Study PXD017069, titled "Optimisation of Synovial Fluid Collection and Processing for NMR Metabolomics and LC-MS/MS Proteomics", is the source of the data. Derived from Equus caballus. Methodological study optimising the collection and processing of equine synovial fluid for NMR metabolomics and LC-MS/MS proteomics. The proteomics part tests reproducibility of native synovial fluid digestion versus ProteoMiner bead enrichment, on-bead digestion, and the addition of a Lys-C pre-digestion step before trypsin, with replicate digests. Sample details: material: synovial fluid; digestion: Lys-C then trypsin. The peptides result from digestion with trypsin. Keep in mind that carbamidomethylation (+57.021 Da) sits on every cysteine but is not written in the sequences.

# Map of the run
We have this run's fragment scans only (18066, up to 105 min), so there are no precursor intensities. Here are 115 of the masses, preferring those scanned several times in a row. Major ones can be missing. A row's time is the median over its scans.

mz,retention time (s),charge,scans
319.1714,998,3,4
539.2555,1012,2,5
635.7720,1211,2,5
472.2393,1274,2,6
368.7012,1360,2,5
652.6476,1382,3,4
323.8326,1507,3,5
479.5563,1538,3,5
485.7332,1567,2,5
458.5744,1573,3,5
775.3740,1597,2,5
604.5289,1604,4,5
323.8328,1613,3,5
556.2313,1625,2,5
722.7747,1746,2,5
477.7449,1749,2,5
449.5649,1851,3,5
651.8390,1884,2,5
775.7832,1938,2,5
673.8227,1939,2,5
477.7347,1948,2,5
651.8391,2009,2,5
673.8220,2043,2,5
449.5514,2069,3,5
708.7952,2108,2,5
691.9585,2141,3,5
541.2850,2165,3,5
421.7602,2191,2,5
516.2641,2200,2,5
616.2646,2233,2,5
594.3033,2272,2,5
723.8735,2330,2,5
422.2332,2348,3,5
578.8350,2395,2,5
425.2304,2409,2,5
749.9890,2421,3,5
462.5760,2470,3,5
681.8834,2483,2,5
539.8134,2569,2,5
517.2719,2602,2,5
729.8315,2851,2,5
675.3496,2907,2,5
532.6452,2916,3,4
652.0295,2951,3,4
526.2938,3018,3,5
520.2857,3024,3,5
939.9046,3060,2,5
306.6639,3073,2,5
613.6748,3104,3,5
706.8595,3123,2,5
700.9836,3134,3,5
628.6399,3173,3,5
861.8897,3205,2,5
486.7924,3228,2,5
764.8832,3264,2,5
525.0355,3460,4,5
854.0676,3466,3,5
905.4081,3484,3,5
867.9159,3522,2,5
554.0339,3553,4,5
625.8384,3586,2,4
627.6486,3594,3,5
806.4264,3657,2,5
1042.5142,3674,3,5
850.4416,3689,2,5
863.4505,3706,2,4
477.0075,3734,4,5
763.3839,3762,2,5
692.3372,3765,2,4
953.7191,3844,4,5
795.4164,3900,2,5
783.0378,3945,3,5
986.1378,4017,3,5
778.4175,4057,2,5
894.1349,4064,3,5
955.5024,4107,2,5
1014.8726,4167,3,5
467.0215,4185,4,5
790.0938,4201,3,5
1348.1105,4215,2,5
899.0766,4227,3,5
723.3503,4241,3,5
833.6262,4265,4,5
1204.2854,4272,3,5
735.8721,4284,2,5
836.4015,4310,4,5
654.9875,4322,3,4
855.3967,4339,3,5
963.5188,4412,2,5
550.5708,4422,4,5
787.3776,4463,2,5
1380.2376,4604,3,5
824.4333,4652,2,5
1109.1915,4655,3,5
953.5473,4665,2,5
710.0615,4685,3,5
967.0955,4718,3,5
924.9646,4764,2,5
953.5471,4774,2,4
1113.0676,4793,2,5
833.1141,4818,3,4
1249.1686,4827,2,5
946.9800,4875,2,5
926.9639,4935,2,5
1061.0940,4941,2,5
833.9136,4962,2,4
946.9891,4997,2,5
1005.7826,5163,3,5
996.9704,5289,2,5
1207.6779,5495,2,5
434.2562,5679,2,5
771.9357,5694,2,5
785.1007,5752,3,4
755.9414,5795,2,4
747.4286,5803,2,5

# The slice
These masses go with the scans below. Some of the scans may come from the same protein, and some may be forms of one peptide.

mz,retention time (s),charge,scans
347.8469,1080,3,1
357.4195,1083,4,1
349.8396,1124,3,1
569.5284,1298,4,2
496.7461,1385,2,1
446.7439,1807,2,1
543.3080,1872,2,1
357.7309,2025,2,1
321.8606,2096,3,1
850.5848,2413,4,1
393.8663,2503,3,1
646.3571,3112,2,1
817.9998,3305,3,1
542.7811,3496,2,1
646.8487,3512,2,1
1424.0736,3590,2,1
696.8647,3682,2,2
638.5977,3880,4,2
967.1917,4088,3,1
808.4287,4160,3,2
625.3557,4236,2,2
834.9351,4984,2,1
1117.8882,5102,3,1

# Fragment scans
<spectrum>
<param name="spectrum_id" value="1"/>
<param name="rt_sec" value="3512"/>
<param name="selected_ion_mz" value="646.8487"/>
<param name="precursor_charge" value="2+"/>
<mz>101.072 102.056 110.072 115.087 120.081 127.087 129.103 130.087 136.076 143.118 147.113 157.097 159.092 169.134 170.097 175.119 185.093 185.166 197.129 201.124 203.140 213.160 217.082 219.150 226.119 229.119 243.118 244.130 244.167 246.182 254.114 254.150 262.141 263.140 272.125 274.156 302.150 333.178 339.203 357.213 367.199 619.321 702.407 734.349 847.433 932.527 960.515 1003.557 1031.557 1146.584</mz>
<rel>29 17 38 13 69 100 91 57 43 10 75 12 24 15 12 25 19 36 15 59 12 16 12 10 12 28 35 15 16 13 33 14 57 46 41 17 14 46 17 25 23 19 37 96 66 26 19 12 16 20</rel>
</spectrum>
Annotation: y1 = 147.113 | y2 = 262.141 | y3 = 333.178 | b5 = 619.321 | b6 = 734.349 | b7 = 847.433 | b8 = 960.515 | b9 = 1031.557 | b10 = 1146.584 | y1-H2O = 129.103 | y1-NH3 = 130.087 | y2-H2O = 244.130 | a8 = 932.527 | a9 = 1003.557 | F immonium = 120.081
Peptide matches:
* RSLFN[Deamidated]DLIADK 95%

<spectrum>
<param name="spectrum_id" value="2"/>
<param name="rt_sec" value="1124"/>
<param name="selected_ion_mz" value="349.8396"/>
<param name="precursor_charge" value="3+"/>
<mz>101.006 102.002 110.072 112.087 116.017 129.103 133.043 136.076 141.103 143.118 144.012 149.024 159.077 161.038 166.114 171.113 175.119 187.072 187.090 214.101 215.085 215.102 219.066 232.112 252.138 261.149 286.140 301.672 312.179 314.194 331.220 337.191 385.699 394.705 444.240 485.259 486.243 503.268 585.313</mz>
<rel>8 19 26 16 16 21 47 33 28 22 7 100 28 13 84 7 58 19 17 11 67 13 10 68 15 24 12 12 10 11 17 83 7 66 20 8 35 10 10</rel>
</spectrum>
Annotation: y1 = 175.119 | y2 = 331.220 | y2++ = 166.114 | y4 = 503.268 | y4++ = 252.138 | y5++ = 301.672 | y6++ = 337.191 | y7++ = 394.705 | y8++ = 444.240 | y2-NH3 = 314.194 | y4-H2O = 485.259 | y4-NH3 = 486.243 | y5-NH3 = 585.313 | y7-H2O++ = 385.699 | a1 = 133.043 | a2 = 232.112 | AV-CO internal = 143.118 | DA-CO internal = 159.077 | AV internal = 171.113 | DA internal = 187.072 | VD internal = 215.102 | VDA internal = 286.140 | R-NH3 immonium = 112.087
Peptide matches:
* CVDAVGDRR 99%

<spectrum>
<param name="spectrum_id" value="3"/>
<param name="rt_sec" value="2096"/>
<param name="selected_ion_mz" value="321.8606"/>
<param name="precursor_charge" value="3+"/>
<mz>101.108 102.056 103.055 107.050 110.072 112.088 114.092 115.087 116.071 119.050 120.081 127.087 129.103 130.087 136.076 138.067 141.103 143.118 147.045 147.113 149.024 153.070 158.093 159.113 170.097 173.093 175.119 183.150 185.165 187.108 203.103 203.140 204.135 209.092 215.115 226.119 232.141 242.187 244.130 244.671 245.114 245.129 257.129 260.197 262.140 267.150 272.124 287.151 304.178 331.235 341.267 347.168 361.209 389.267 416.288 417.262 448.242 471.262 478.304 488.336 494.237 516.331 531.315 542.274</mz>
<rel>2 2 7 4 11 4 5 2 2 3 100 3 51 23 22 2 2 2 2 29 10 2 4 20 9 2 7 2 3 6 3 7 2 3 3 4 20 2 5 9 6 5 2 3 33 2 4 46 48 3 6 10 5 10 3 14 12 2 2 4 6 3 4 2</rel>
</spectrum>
Annotation: y1 = 147.113 | y2 = 262.140 | y3 = 361.209 | y4 = 448.242 | b2 = 304.178 | b3 = 417.262 | b4 = 516.331 | y1-H2O = 129.103 | y1-NH3 = 130.087 | y2-H2O = 244.130 | y2-NH3 = 245.114 | b2-NH3 = 287.151 | a3 = 389.267 | a4 = 488.336 | VS-CO internal = 159.113 | VS internal = 187.108 | K immonium = 101.108 | R-NH3 immonium = 112.088 | F immonium = 120.081
Peptide matches:
* FRIVSVDK 99%

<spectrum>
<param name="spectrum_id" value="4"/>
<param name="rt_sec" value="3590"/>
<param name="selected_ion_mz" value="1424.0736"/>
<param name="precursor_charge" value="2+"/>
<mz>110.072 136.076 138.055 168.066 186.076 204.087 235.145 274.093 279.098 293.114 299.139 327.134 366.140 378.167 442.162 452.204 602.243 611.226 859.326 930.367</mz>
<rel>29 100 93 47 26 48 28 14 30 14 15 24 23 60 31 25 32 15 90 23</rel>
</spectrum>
Annotation: y5 = 602.243 | y7 = 859.326 | y8 = 930.367 | b3 = 378.167 | a2 = 235.145 | YD internal = 279.098 | YE internal = 293.114 | YY-CO internal = 299.139 | YY internal = 327.134 | YDY internal = 442.162 | PCHTD internal = 611.226 | H immonium = 110.072 | Y immonium = 136.076
Peptide matches:
* VYDYYETDEAAFAEYSAPCHTDTE 60%
* something else 40%

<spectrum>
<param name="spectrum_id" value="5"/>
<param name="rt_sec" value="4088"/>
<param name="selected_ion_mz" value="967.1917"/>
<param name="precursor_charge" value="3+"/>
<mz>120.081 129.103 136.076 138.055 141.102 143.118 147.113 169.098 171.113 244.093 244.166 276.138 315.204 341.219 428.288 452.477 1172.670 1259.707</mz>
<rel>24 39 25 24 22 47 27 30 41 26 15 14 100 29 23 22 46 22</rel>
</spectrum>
Annotation: y1 = 147.113 | y3 = 315.204 | y4 = 428.288 | y11 = 1172.670 | y12 = 1259.707 | b2 = 171.113 | y1-H2O = 129.103 | a2 = 143.118 | PA-CO internal = 141.102 | PA internal = 169.098 | DQ internal = 244.093 | M[Oxidation]K internal = 276.138 | NLL internal = 341.219 | Y immonium = 136.076
Peptide matches:
* AVDQSVLLM[Oxidation]KPEAELSPASVYNLLPAK 30%
* AVDQSVLLMKP[Oxidation]EAELSPASVYNLLPAK 30%
* something else 40%

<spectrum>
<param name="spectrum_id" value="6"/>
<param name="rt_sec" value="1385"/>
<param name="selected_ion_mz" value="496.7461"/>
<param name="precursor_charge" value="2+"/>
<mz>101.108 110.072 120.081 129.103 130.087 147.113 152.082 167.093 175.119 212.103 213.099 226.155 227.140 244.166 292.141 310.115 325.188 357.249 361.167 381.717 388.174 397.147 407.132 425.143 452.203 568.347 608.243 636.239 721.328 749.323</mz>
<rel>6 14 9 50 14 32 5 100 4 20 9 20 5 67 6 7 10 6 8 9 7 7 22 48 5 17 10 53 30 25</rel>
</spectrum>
Annotation: y1 = 147.113 | y2 = 244.166 | y6 = 568.347 | b3 = 310.115 | b4 = 425.143 | b8 = 749.323 | y1-H2O = 129.103 | y1-NH3 = 130.087 | y2-H2O = 226.155 | y2-NH3 = 227.140 | b4-H2O = 407.132 | a4 = 397.147 | a8 = 721.328 | GLPG internal = 325.188 | K immonium = 101.108 | H immonium = 110.072
Peptide matches:
* DGHDGLPGPK 90%

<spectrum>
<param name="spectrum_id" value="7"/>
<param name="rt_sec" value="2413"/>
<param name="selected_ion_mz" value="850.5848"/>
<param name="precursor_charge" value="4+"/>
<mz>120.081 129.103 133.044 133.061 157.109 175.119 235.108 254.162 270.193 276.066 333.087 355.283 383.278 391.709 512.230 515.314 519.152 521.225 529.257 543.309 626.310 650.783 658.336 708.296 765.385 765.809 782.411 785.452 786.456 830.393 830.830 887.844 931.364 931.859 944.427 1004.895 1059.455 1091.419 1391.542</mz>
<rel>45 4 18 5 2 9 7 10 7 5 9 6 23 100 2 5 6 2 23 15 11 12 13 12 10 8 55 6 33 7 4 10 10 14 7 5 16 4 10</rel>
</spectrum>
Annotation: y1 = 175.119 | y4 = 529.257 | y6 = 782.411 | y6++ = 391.709 | y10++ = 650.783 | y11++ = 708.296 | y12++ = 765.809 | y14++ = 887.844 | y15++ = 931.364 | y16++ = 1004.895 | b2 = 270.193 | b3 = 383.278 | b4 = 543.309 | b5 = 658.336 | b7 = 830.393 | b8 = 944.427 | b9 = 1059.455 | b12 = 1391.542 | y1-H2O = 157.109 | y4-NH3 = 512.230 | y6-NH3 = 765.385 | b9-H2O++ = 521.225 | a3 = 355.283 | a4 = 515.314 | FS internal = 235.108 | PR internal = 254.162 | CN[Deamidated] internal = 276.066 | CN[Deamidated]G internal = 333.087 | DCEN internal = 519.152 | F immonium = 120.081 | C(cam) immonium = 133.044 | y15++ M+1 = 931.859
Peptide matches:
* RLLCN[Deamidated]GDNDCGDFSDEDDCENDPRPPCR 98%

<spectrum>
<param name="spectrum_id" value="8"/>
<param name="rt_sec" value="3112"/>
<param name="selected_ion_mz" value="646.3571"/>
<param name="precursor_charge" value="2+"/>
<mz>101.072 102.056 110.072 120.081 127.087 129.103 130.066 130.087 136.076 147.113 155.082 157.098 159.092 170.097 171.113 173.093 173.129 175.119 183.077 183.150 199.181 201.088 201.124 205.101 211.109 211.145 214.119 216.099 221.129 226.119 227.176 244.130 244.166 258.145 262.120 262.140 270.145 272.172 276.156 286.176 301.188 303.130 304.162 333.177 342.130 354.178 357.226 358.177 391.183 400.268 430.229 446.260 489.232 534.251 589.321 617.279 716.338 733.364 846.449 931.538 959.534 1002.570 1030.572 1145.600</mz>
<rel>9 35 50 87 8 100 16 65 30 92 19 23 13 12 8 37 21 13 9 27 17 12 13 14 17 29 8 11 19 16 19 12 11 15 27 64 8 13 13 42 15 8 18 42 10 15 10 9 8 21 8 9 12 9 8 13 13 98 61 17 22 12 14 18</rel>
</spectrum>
Relative to scan 1, this peptide measures about 0.98 Da lighter. Shared peaks include scan 1's y1, y2 and y3. Moved by the same mass: that scan's b6 to 733.364, b7 to 846.449, b8 to 959.534, b9 to 1030.572, b10 to 1145.600.
Annotation: y1 = 147.113 | y2 = 262.140 | y3 = 333.177 | y4 = 446.260 | b3 = 357.226 | b6 = 733.364 | b7 = 846.449 | b8 = 959.534 | b9 = 1030.572 | b10 = 1145.600 | y1-H2O = 129.103 | y1-NH3 = 130.087 | y2-H2O = 244.130 | b6-NH3 = 716.338 | b6-H2O++ = 358.177 | a8 = 931.538 | a9 = 1002.570 | SL-CO internal = 173.129 | LI-CO internal = 199.181 | SL internal = 201.124 | LI internal = 227.176 | FN internal = 262.120 | F immonium = 120.081
Peptide matches:
* RSLFNDLIADK 99%

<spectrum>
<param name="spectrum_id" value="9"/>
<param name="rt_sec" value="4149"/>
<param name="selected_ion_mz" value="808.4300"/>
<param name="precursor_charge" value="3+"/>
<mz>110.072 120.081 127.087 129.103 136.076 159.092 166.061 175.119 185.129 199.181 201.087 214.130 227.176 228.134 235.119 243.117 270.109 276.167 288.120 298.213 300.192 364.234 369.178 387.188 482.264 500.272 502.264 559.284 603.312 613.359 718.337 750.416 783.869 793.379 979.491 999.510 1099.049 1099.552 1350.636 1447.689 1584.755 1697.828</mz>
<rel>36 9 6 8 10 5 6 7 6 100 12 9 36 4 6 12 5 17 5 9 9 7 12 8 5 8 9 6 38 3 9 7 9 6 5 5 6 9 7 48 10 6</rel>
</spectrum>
Annotation: y1 = 175.119 | y2 = 276.167 | y4 = 502.264 | y5 = 603.312 | y6 = 718.337 | y11 = 1350.636 | y12 = 1447.689 | y13 = 1584.755 | y14 = 1697.828 | y19++ = 1099.049 | b2 = 227.176 | b3 = 298.213 | b6 = 613.359 | y13-H2O++ = 783.869 | a2 = 199.181 | IA internal = 185.129 | AE internal = 201.087 | HP internal = 235.119 | AES-H2O internal = 270.109 | AES internal = 288.120 | SVI internal = 300.192 | IIH internal = 364.234 | AESV internal = 387.188 | H immonium = 110.072 | F immonium = 120.081 | W immonium = 159.092 | y19++ M+1 = 1099.552
Peptide matches:
* LIAESVIIHPGWEFLDTPETR 99%

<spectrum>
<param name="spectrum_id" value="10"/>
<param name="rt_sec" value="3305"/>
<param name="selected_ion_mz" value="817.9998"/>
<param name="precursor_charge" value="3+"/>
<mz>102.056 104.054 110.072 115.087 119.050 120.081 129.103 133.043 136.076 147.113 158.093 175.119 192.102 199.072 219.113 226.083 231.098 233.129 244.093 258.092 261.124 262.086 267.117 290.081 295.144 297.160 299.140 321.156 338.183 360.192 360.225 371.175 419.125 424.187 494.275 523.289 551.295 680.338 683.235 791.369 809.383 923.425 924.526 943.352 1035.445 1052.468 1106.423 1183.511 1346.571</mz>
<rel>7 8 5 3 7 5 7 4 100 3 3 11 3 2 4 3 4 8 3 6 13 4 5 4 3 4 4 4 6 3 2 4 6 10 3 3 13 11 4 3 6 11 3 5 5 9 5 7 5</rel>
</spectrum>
Annotation: y1 = 175.119 | y2 = 338.183 | y4 = 494.275 | y5 = 551.295 | y6 = 680.338 | y7 = 809.383 | y8 = 923.425 | y9 = 1052.468 | y10 = 1183.511 | y11 = 1346.571 | b5 = 683.235 | b7 = 943.352 | b8 = 1106.423 | y1-NH3 = 158.093 | y2-NH3 = 321.156 | y7-H2O = 791.369 | y9-NH3 = 1035.445 | EN-H2O internal = 226.083 | PY-CO internal = 233.129 | EN internal = 244.093 | PY internal = 261.124 | TC internal = 262.086 | CE internal = 290.081 | CEE internal = 419.125 | PYY internal = 424.187 | E immonium = 102.056 | M immonium = 104.054 | C(cam) immonium = 133.043 | Y immonium = 136.076
Peptide matches:
* YTCEEPYYYMENEEGGVYR 99%

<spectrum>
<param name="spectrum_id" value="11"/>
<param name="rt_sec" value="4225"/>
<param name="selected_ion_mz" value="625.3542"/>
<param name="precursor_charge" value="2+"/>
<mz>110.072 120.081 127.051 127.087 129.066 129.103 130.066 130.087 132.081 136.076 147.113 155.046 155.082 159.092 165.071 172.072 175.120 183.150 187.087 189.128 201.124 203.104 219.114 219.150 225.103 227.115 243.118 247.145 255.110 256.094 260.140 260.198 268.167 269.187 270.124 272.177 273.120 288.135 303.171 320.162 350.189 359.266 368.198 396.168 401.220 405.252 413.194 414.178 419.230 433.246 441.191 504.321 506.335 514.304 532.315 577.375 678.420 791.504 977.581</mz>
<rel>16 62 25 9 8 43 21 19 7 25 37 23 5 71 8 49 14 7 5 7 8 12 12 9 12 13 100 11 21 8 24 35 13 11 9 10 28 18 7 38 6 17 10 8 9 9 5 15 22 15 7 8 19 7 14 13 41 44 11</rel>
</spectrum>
Annotation: y1 = 147.113 | y2 = 260.198 | y3 = 359.266 | y4 = 506.335 | y5 = 577.375 | y6 = 678.420 | y7 = 791.504 | y8 = 977.581 | b2 = 172.072 | b3 = 273.120 | y1-H2O = 129.103 | y1-NH3 = 130.087 | b2-NH3 = 155.046 | b3-H2O = 255.110 | b3-NH3 = 256.094 | b4-H2O = 441.191 | AF internal = 219.114 | FV-CO internal = 219.150 | FV internal = 247.145 | TW-CO internal = 260.140 | TW-H2O internal = 270.124 | TW internal = 288.135 | TAF internal = 320.162 | TWL internal = 401.220 | TAFV internal = 419.230 | LTAF internal = 433.246 | F immonium = 120.081 | W immonium = 159.092
Peptide matches:
* GNTWLTAFVLK 99%

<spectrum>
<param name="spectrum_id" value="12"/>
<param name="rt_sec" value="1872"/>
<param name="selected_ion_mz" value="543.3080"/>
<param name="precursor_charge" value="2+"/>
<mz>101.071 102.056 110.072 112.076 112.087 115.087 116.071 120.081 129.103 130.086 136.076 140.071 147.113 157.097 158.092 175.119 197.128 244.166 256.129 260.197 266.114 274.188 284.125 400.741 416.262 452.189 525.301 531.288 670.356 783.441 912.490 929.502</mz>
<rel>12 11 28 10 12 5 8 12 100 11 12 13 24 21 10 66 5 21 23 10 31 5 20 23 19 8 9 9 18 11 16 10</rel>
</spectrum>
Annotation: y1 = 175.119 | y3 = 416.262 | y4 = 531.288 | y6++ = 400.741 | b2 = 157.097 | b6 = 670.356 | b7 = 783.441 | y1-NH3 = 158.092 | y7-NH3 = 912.490 | a2 = 129.103 | Q immonium = 101.071 | E immonium = 102.056 | R-NH3 immonium = 112.087
Peptide matches:
* GVELRDIQR 99%

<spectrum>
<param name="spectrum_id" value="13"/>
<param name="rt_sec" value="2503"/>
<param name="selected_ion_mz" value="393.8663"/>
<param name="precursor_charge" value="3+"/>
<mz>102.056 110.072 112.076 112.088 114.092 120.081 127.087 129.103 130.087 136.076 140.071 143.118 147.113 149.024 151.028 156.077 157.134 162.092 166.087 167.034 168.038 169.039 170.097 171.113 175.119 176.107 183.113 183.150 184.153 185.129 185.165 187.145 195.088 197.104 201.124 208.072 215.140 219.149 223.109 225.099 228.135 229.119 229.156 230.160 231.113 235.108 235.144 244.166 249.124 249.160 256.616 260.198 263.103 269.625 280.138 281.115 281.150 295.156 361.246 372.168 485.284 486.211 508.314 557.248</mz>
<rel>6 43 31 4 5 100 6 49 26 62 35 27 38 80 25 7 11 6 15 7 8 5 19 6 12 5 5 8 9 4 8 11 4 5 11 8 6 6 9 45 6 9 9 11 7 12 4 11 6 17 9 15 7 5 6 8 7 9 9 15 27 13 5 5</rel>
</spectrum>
Annotation: y1 = 147.113 | y2 = 260.198 | y3 = 361.246 | y4 = 508.314 | b2 = 225.099 | b3 = 372.168 | b4 = 486.211 | b5 = 557.248 | y1-H2O = 129.103 | y1-NH3 = 130.087 | a2 = 197.104 | H immonium = 110.072 | F immonium = 120.081
Peptide matches:
* SHFNADFTLK 99%

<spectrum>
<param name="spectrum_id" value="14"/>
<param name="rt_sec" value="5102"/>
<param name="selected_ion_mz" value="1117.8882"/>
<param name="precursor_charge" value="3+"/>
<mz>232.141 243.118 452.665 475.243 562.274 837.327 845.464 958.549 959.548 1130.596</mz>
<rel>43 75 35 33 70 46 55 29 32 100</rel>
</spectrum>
Annotation: y2 = 232.141 | y4 = 475.243 | y5 = 562.274 | y8 = 845.464 | y9 = 958.549 | y11 = 1130.596 | y9 M+1 = 959.548
Peptide matches:
* M[Oxidation]GPTVSPICLPGTSSEYDLSLGDLGLISGWGR 50%
* MGPTVSPICLP[Oxidation]GTSSEYDLSLGDLGLISGWGR 5%
* something else 45%

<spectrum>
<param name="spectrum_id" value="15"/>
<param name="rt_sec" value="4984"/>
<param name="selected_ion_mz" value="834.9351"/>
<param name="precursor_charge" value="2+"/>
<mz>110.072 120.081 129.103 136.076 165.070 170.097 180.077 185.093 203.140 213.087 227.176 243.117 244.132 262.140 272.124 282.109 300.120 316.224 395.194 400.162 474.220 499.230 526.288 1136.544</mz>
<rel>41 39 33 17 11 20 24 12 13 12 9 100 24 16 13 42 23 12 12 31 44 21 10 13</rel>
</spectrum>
Annotation: y2 = 262.140 | y4 = 474.220 | b2 = 213.087 | b3 = 300.120 | b5 = 526.288 | y1-H2O = 129.103 | y2-H2O = 244.132 | b3-H2O = 282.109 | b4-H2O = 395.194 | a2 = 185.093 | a3 = 272.124 | II internal = 227.176 | F immonium = 120.081 | Y immonium = 136.076
Peptide matches:
* DPSIILFVYFPDDK 90%

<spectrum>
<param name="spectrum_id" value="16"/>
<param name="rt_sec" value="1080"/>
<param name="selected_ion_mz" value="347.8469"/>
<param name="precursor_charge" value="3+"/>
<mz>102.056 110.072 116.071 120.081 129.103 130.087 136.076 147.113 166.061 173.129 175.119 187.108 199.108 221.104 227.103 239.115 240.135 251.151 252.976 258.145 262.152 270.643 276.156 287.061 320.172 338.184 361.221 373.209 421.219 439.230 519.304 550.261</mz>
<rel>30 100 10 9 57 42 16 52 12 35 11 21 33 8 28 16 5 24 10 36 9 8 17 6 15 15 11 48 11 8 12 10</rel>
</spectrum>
Annotation: y1 = 147.113 | y2 = 276.156 | y3 = 373.209 | y3++ = 187.108 | b3 = 338.184 | b4 = 439.230 | y1-H2O = 129.103 | y1-NH3 = 130.087 | y2-H2O = 258.145 | b3-H2O = 320.172 | b4-H2O = 421.219 | b5-H2O = 550.261 | a2 = 173.129 | TP internal = 199.108 | HT-H2O internal = 221.104 | PE internal = 227.103 | HT internal = 239.115 | LH internal = 251.151 | E immonium = 102.056 | H immonium = 110.072
Peptide matches:
* SLHTETPEK 99%

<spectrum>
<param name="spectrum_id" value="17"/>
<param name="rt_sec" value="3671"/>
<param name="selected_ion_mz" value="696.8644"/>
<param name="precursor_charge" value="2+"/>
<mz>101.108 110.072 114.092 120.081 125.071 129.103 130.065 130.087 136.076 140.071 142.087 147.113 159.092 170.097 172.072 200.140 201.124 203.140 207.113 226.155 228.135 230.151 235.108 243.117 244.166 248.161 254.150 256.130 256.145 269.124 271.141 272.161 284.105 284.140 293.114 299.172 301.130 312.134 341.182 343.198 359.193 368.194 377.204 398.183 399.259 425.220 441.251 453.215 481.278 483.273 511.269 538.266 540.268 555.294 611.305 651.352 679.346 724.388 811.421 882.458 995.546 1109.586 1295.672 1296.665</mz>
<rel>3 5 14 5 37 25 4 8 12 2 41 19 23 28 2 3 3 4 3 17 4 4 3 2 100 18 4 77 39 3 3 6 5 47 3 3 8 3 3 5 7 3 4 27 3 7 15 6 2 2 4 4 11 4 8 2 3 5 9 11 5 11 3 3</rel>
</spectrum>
Annotation: y1 = 147.113 | y2 = 248.161 | y3 = 377.204 | y4 = 540.268 | y5 = 611.305 | y6 = 724.388 | y7 = 811.421 | y8 = 882.458 | y9 = 995.546 | y10 = 1109.586 | y10++ = 555.294 | y11 = 1295.672 | b2 = 284.140 | b3 = 398.183 | b4 = 511.269 | y1-H2O = 129.103 | y1-NH3 = 130.087 | y2-H2O = 230.151 | y3-H2O = 359.193 | a2 = 256.145 | a4 = 483.273 | LAS-H2O internal = 254.150 | LAS internal = 272.161 | NLA internal = 299.172 | ASLA internal = 343.198 | K immonium = 101.108 | Y immonium = 136.076 | W immonium = 159.092 | y11 M+1 = 1296.665
Peptide matches:
* PWNLASLAYETK 99%

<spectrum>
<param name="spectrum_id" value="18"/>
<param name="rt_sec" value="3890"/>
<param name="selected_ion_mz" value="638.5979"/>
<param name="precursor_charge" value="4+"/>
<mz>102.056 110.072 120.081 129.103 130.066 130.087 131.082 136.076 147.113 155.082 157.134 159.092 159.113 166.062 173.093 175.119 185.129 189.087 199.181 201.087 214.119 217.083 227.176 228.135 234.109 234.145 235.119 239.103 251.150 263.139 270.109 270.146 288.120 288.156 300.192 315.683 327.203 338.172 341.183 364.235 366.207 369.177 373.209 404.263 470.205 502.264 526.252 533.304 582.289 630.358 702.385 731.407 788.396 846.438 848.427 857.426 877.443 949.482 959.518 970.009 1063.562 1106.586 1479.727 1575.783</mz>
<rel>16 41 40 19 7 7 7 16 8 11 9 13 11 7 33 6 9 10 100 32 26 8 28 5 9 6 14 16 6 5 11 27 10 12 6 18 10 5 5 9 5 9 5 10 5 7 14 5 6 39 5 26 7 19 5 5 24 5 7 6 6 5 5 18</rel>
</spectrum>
Against scan 9, this peptide measures about 128.09 Da heavier. The peaks in common include that scan's b2. Shifted by that mass: scan 9's y2 to 404.263 (y3 here), y4 to 630.358 (y5 here), y5 to 731.407 (y6 here), y6 to 846.438 (y7 here), y12 to 1575.783 (y13 here).
Annotation: y1 = 147.113 | y3 = 404.263 | y4 = 533.304 | y5 = 630.358 | y5++ = 315.683 | y6 = 731.407 | y6++ = 366.207 | y7 = 846.438 | y8 = 959.518 | y9 = 1106.586 | y13 = 1575.783 | y13++ = 788.396 | y16++ = 970.009 | b2 = 227.176 | y1-H2O = 129.103 | y1-NH3 = 130.087 | a2 = 199.181 | PG internal = 155.082 | IA-CO internal = 157.134 | AE-CO internal = 173.093 | IA internal = 185.129 | ES-CO internal = 189.087 | AE internal = 201.087 | ES internal = 217.083 | HP internal = 235.119 | IH internal = 251.150 | AES-H2O internal = 270.109 | AES internal = 288.120 | SVI internal = 300.192 | IIH internal = 364.235 | PGWE internal = 470.205 | E immonium = 102.056 | H immonium = 110.072 | F immonium = 120.081 | W immonium = 159.092
Peptide matches:
* LIAESVIIHPGWEFLDTPETRK 99%

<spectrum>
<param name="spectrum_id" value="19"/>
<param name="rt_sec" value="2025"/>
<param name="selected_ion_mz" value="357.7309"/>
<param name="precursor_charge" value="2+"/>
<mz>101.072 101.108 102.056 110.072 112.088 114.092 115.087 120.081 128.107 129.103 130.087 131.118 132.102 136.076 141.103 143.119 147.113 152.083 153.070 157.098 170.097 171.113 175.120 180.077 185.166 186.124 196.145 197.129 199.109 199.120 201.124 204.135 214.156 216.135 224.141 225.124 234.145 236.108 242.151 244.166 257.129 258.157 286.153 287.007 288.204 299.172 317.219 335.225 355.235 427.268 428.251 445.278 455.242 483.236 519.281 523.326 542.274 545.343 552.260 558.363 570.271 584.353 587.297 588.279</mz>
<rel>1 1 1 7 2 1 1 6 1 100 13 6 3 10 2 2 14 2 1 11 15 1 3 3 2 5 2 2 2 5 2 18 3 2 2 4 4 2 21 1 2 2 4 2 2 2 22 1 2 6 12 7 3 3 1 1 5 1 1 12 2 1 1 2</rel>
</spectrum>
Annotation: y1 = 147.113 | y2 = 204.135 | y3 = 317.219 | y4 = 445.278 | y5 = 558.363 | b2 = 157.098 | y1-NH3 = 130.087 | y2-H2O = 186.124 | y4-H2O = 427.268 | y4-NH3 = 428.251 | a2 = 129.103 | LG-CO internal = 143.119 | LG internal = 171.113 | IQ-CO internal = 214.156 | IQ internal = 242.151 | QLG internal = 299.172 | IQL internal = 355.235 | Q immonium = 101.072 | K immonium = 101.108
Peptide matches:
* GVIQLGK 99%

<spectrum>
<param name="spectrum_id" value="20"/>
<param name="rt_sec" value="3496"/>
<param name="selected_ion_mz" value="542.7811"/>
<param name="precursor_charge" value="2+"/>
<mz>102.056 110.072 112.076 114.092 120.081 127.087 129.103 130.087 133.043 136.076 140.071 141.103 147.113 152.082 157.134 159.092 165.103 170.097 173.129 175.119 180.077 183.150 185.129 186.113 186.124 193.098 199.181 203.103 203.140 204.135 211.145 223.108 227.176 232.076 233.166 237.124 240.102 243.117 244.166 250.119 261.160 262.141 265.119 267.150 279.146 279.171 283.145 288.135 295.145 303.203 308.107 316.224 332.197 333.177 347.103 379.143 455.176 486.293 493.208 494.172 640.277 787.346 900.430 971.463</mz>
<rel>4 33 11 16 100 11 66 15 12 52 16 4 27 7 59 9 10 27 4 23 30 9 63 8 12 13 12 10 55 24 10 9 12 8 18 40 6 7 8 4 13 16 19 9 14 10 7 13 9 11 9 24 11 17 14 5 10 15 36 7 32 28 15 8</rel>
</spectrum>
Annotation: y1 = 147.113 | y2 = 262.141 | y3 = 333.177 | y4 = 493.208 | y5 = 640.277 | y6 = 787.346 | y7 = 900.430 | y8 = 971.463 | b2 = 185.129 | y1-H2O = 129.103 | y1-NH3 = 130.087 | a2 = 157.134 | ALF internal = 332.197 | CAD internal = 347.103 | FCA internal = 379.143 | FFC internal = 455.176 | FCAD internal = 494.172 | F immonium = 120.081 | C(cam) immonium = 133.043
Peptide matches:
* IALFFCADK 99%

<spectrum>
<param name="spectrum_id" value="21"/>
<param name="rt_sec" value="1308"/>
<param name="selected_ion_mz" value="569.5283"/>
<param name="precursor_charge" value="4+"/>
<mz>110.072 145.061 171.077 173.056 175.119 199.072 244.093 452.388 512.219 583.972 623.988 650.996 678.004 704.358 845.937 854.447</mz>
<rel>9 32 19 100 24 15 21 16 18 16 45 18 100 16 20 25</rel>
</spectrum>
Annotation: y1 = 175.119 | y7 = 854.447 | y24+++ = 678.004 | b2 = 173.056 | b3 = 244.093 | a2 = 145.061
Peptide matches:
* GDAAAGPGAGAGPGSGAGAAAEPEPRR 30%
* something else 70%

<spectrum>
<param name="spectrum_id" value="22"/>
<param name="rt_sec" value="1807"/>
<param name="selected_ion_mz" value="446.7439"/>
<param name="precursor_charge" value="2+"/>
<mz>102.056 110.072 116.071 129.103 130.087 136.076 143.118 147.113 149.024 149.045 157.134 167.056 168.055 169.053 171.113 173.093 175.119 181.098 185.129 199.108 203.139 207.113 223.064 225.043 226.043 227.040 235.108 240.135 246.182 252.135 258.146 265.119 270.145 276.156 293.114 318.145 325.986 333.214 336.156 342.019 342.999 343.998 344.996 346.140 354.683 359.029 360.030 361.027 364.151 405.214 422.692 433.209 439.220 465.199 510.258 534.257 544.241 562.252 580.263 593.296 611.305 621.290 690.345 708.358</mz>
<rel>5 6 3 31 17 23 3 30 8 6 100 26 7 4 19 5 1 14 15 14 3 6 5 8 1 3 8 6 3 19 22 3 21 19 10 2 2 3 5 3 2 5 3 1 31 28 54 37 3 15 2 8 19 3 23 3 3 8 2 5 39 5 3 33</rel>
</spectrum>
Annotation: y1 = 147.113 | y2 = 276.156 | y3 = 439.220 | y4 = 510.258 | y5 = 611.305 | y6 = 708.358 | y6++ = 354.683 | b2 = 185.129 | y1-H2O = 129.103 | y1-NH3 = 130.087 | y2-H2O = 258.146 | y5-H2O = 593.296 | y6-H2O = 690.345 | a2 = 157.134 | PT-CO internal = 171.113 | TA internal = 173.093 | PT-H2O internal = 181.098 | PT internal = 199.108 | AY-CO internal = 207.113 | AY internal = 235.108 | PTA-H2O internal = 252.135 | YE-CO internal = 265.119 | PTA internal = 270.145 | YE internal = 293.114 | TAY-H2O internal = 318.145 | TAY internal = 336.156 | AYE-H2O internal = 346.140 | AYE internal = 364.151 | PTAY internal = 433.209 | TAYE internal = 465.199 | PTAYE internal = 562.252 | E immonium = 102.056 | Y immonium = 136.076
Peptide matches:
* ALPTAYEK 99%

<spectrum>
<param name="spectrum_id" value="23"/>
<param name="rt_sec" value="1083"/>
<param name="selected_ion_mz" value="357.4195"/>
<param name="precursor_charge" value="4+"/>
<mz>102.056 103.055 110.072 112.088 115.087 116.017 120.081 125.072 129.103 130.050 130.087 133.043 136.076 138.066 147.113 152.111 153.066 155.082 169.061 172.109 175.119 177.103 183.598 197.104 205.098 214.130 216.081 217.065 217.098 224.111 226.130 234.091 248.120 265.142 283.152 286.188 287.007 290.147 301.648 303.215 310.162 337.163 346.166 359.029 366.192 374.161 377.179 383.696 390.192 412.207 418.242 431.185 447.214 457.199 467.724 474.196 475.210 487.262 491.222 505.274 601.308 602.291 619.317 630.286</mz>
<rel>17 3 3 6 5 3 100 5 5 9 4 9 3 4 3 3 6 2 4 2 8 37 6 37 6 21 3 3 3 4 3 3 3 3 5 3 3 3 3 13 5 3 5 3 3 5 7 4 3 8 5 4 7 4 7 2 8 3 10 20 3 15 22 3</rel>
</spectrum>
Annotation: y1 = 147.113 | y2 = 303.215 | y2++ = 152.111 | y3 = 418.242 | y4 = 505.274 | y5 = 619.317 | y5++ = 310.162 | y6++ = 383.696 | y7++ = 412.207 | b2 = 214.130 | b3 = 374.161 | b4 = 475.210 | y1-H2O = 129.103 | y1-NH3 = 130.087 | y2-NH3 = 286.188 | y4-H2O = 487.262 | y5-H2O = 601.308 | y5-NH3 = 602.291 | y5-NH3++ = 301.648 | y8-H2O++ = 467.724 | b2-NH3 = 197.104 | b4-H2O = 457.199 | a3 = 346.166 | a4 = 447.214 | GF-CO internal = 177.103 | GF internal = 205.098 | E immonium = 102.056 | R-NH3 immonium = 112.088 | F immonium = 120.081 | C(cam) immonium = 133.043
Peptide matches:
* GRCTEGFNSDRK 99%

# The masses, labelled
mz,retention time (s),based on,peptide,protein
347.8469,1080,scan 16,SLHTETPEK,A2M
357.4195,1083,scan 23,GRCTEGFNSDRK,VTN
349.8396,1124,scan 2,CVDAVGDRR,C9
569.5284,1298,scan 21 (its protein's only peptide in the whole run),GDAAAGPGAGAGPGSGAGAAAEPEPRR (only a guess),"NXN, if the peptide is right (rests on one peptide)"
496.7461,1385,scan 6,DGHDGLPGPK,ADIB
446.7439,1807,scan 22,ALPTAYEK,C9
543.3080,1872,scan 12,GVELRDIQR,C9
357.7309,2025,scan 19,GVIQLGK,C9
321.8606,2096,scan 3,FRIVSVDK,A2M
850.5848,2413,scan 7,RLLCN[Deamidated]GDNDCGDFSDEDDCENDPRPPCR,C9
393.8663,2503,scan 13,SHFNADFTLK,C9
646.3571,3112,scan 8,RSLFNDLIADK,A2M
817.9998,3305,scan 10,YTCEEPYYYMENEEGGVYR,C1S
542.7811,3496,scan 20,IALFFCADK,Lipocalin/cytosolic fatty-acid binding domain-containing protein (A0A9L0RPN5)
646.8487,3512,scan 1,RSLFN[Deamidated]DLIADK,A2M
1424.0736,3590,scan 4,VYDYYETDEAAFAEYSAPCHTDTE (uncertain),"A2M, if the peptide is right"
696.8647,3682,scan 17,PWNLASLAYETK,C9
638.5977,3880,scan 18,LIAESVIIHPGWEFLDTPETRK,C1S
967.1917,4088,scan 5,AVDQSVLLM[Oxidation]KPEAELSPASVYNLLPAK (only a guess),"A2M, if the peptide is right"
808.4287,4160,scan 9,LIAESVIIHPGWEFLDTPETR,C1S
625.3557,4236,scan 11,GNTWLTAFVLK,A2M
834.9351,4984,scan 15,DPSIILFVYFPDDK,Lipocalin/cytosolic fatty-acid binding domain-containing protein (A0A9L0RPN5)
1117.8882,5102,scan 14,M[Oxidation]GPTVSPICLPGTSSEYDLSLGDLGLISGWGR (uncertain),"C1S, if the peptide is right"

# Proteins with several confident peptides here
- Scans 1, 3, 8, 11 and 16: 4 peptides of Alpha-2-macroglobulin (A2M, F6QAD8). These scans cover residues 38-46, 71-81, 146-153 and 1032-1042 of its 1467 residues. Scans 4 and 5 may belong here too.
- Scans 2, 7, 12, 13, 17, 19 and 22: 7 peptides of Complement component C9 (C9, P48770). These scans cover residues 78-86, 116-143, 196-207, 233-242, 299-305, 325-332 and 371-379 of its 547 residues.
- Scans 9, 10 and 18: 3 peptides of Complement C1s subcomponent (C1S, A0A9L0SXE9). These scans cover residues 405-423 and 524-545 of its 710 residues. Scan 14 may belong here too.
- Scans 15 and 20: 2 peptides of Lipocalin/cytosolic fatty-acid binding domain-containing protein (LOC100050100, A0A9L0RPN5). These scans cover residues 124-137 and 140-148 of its 201 residues.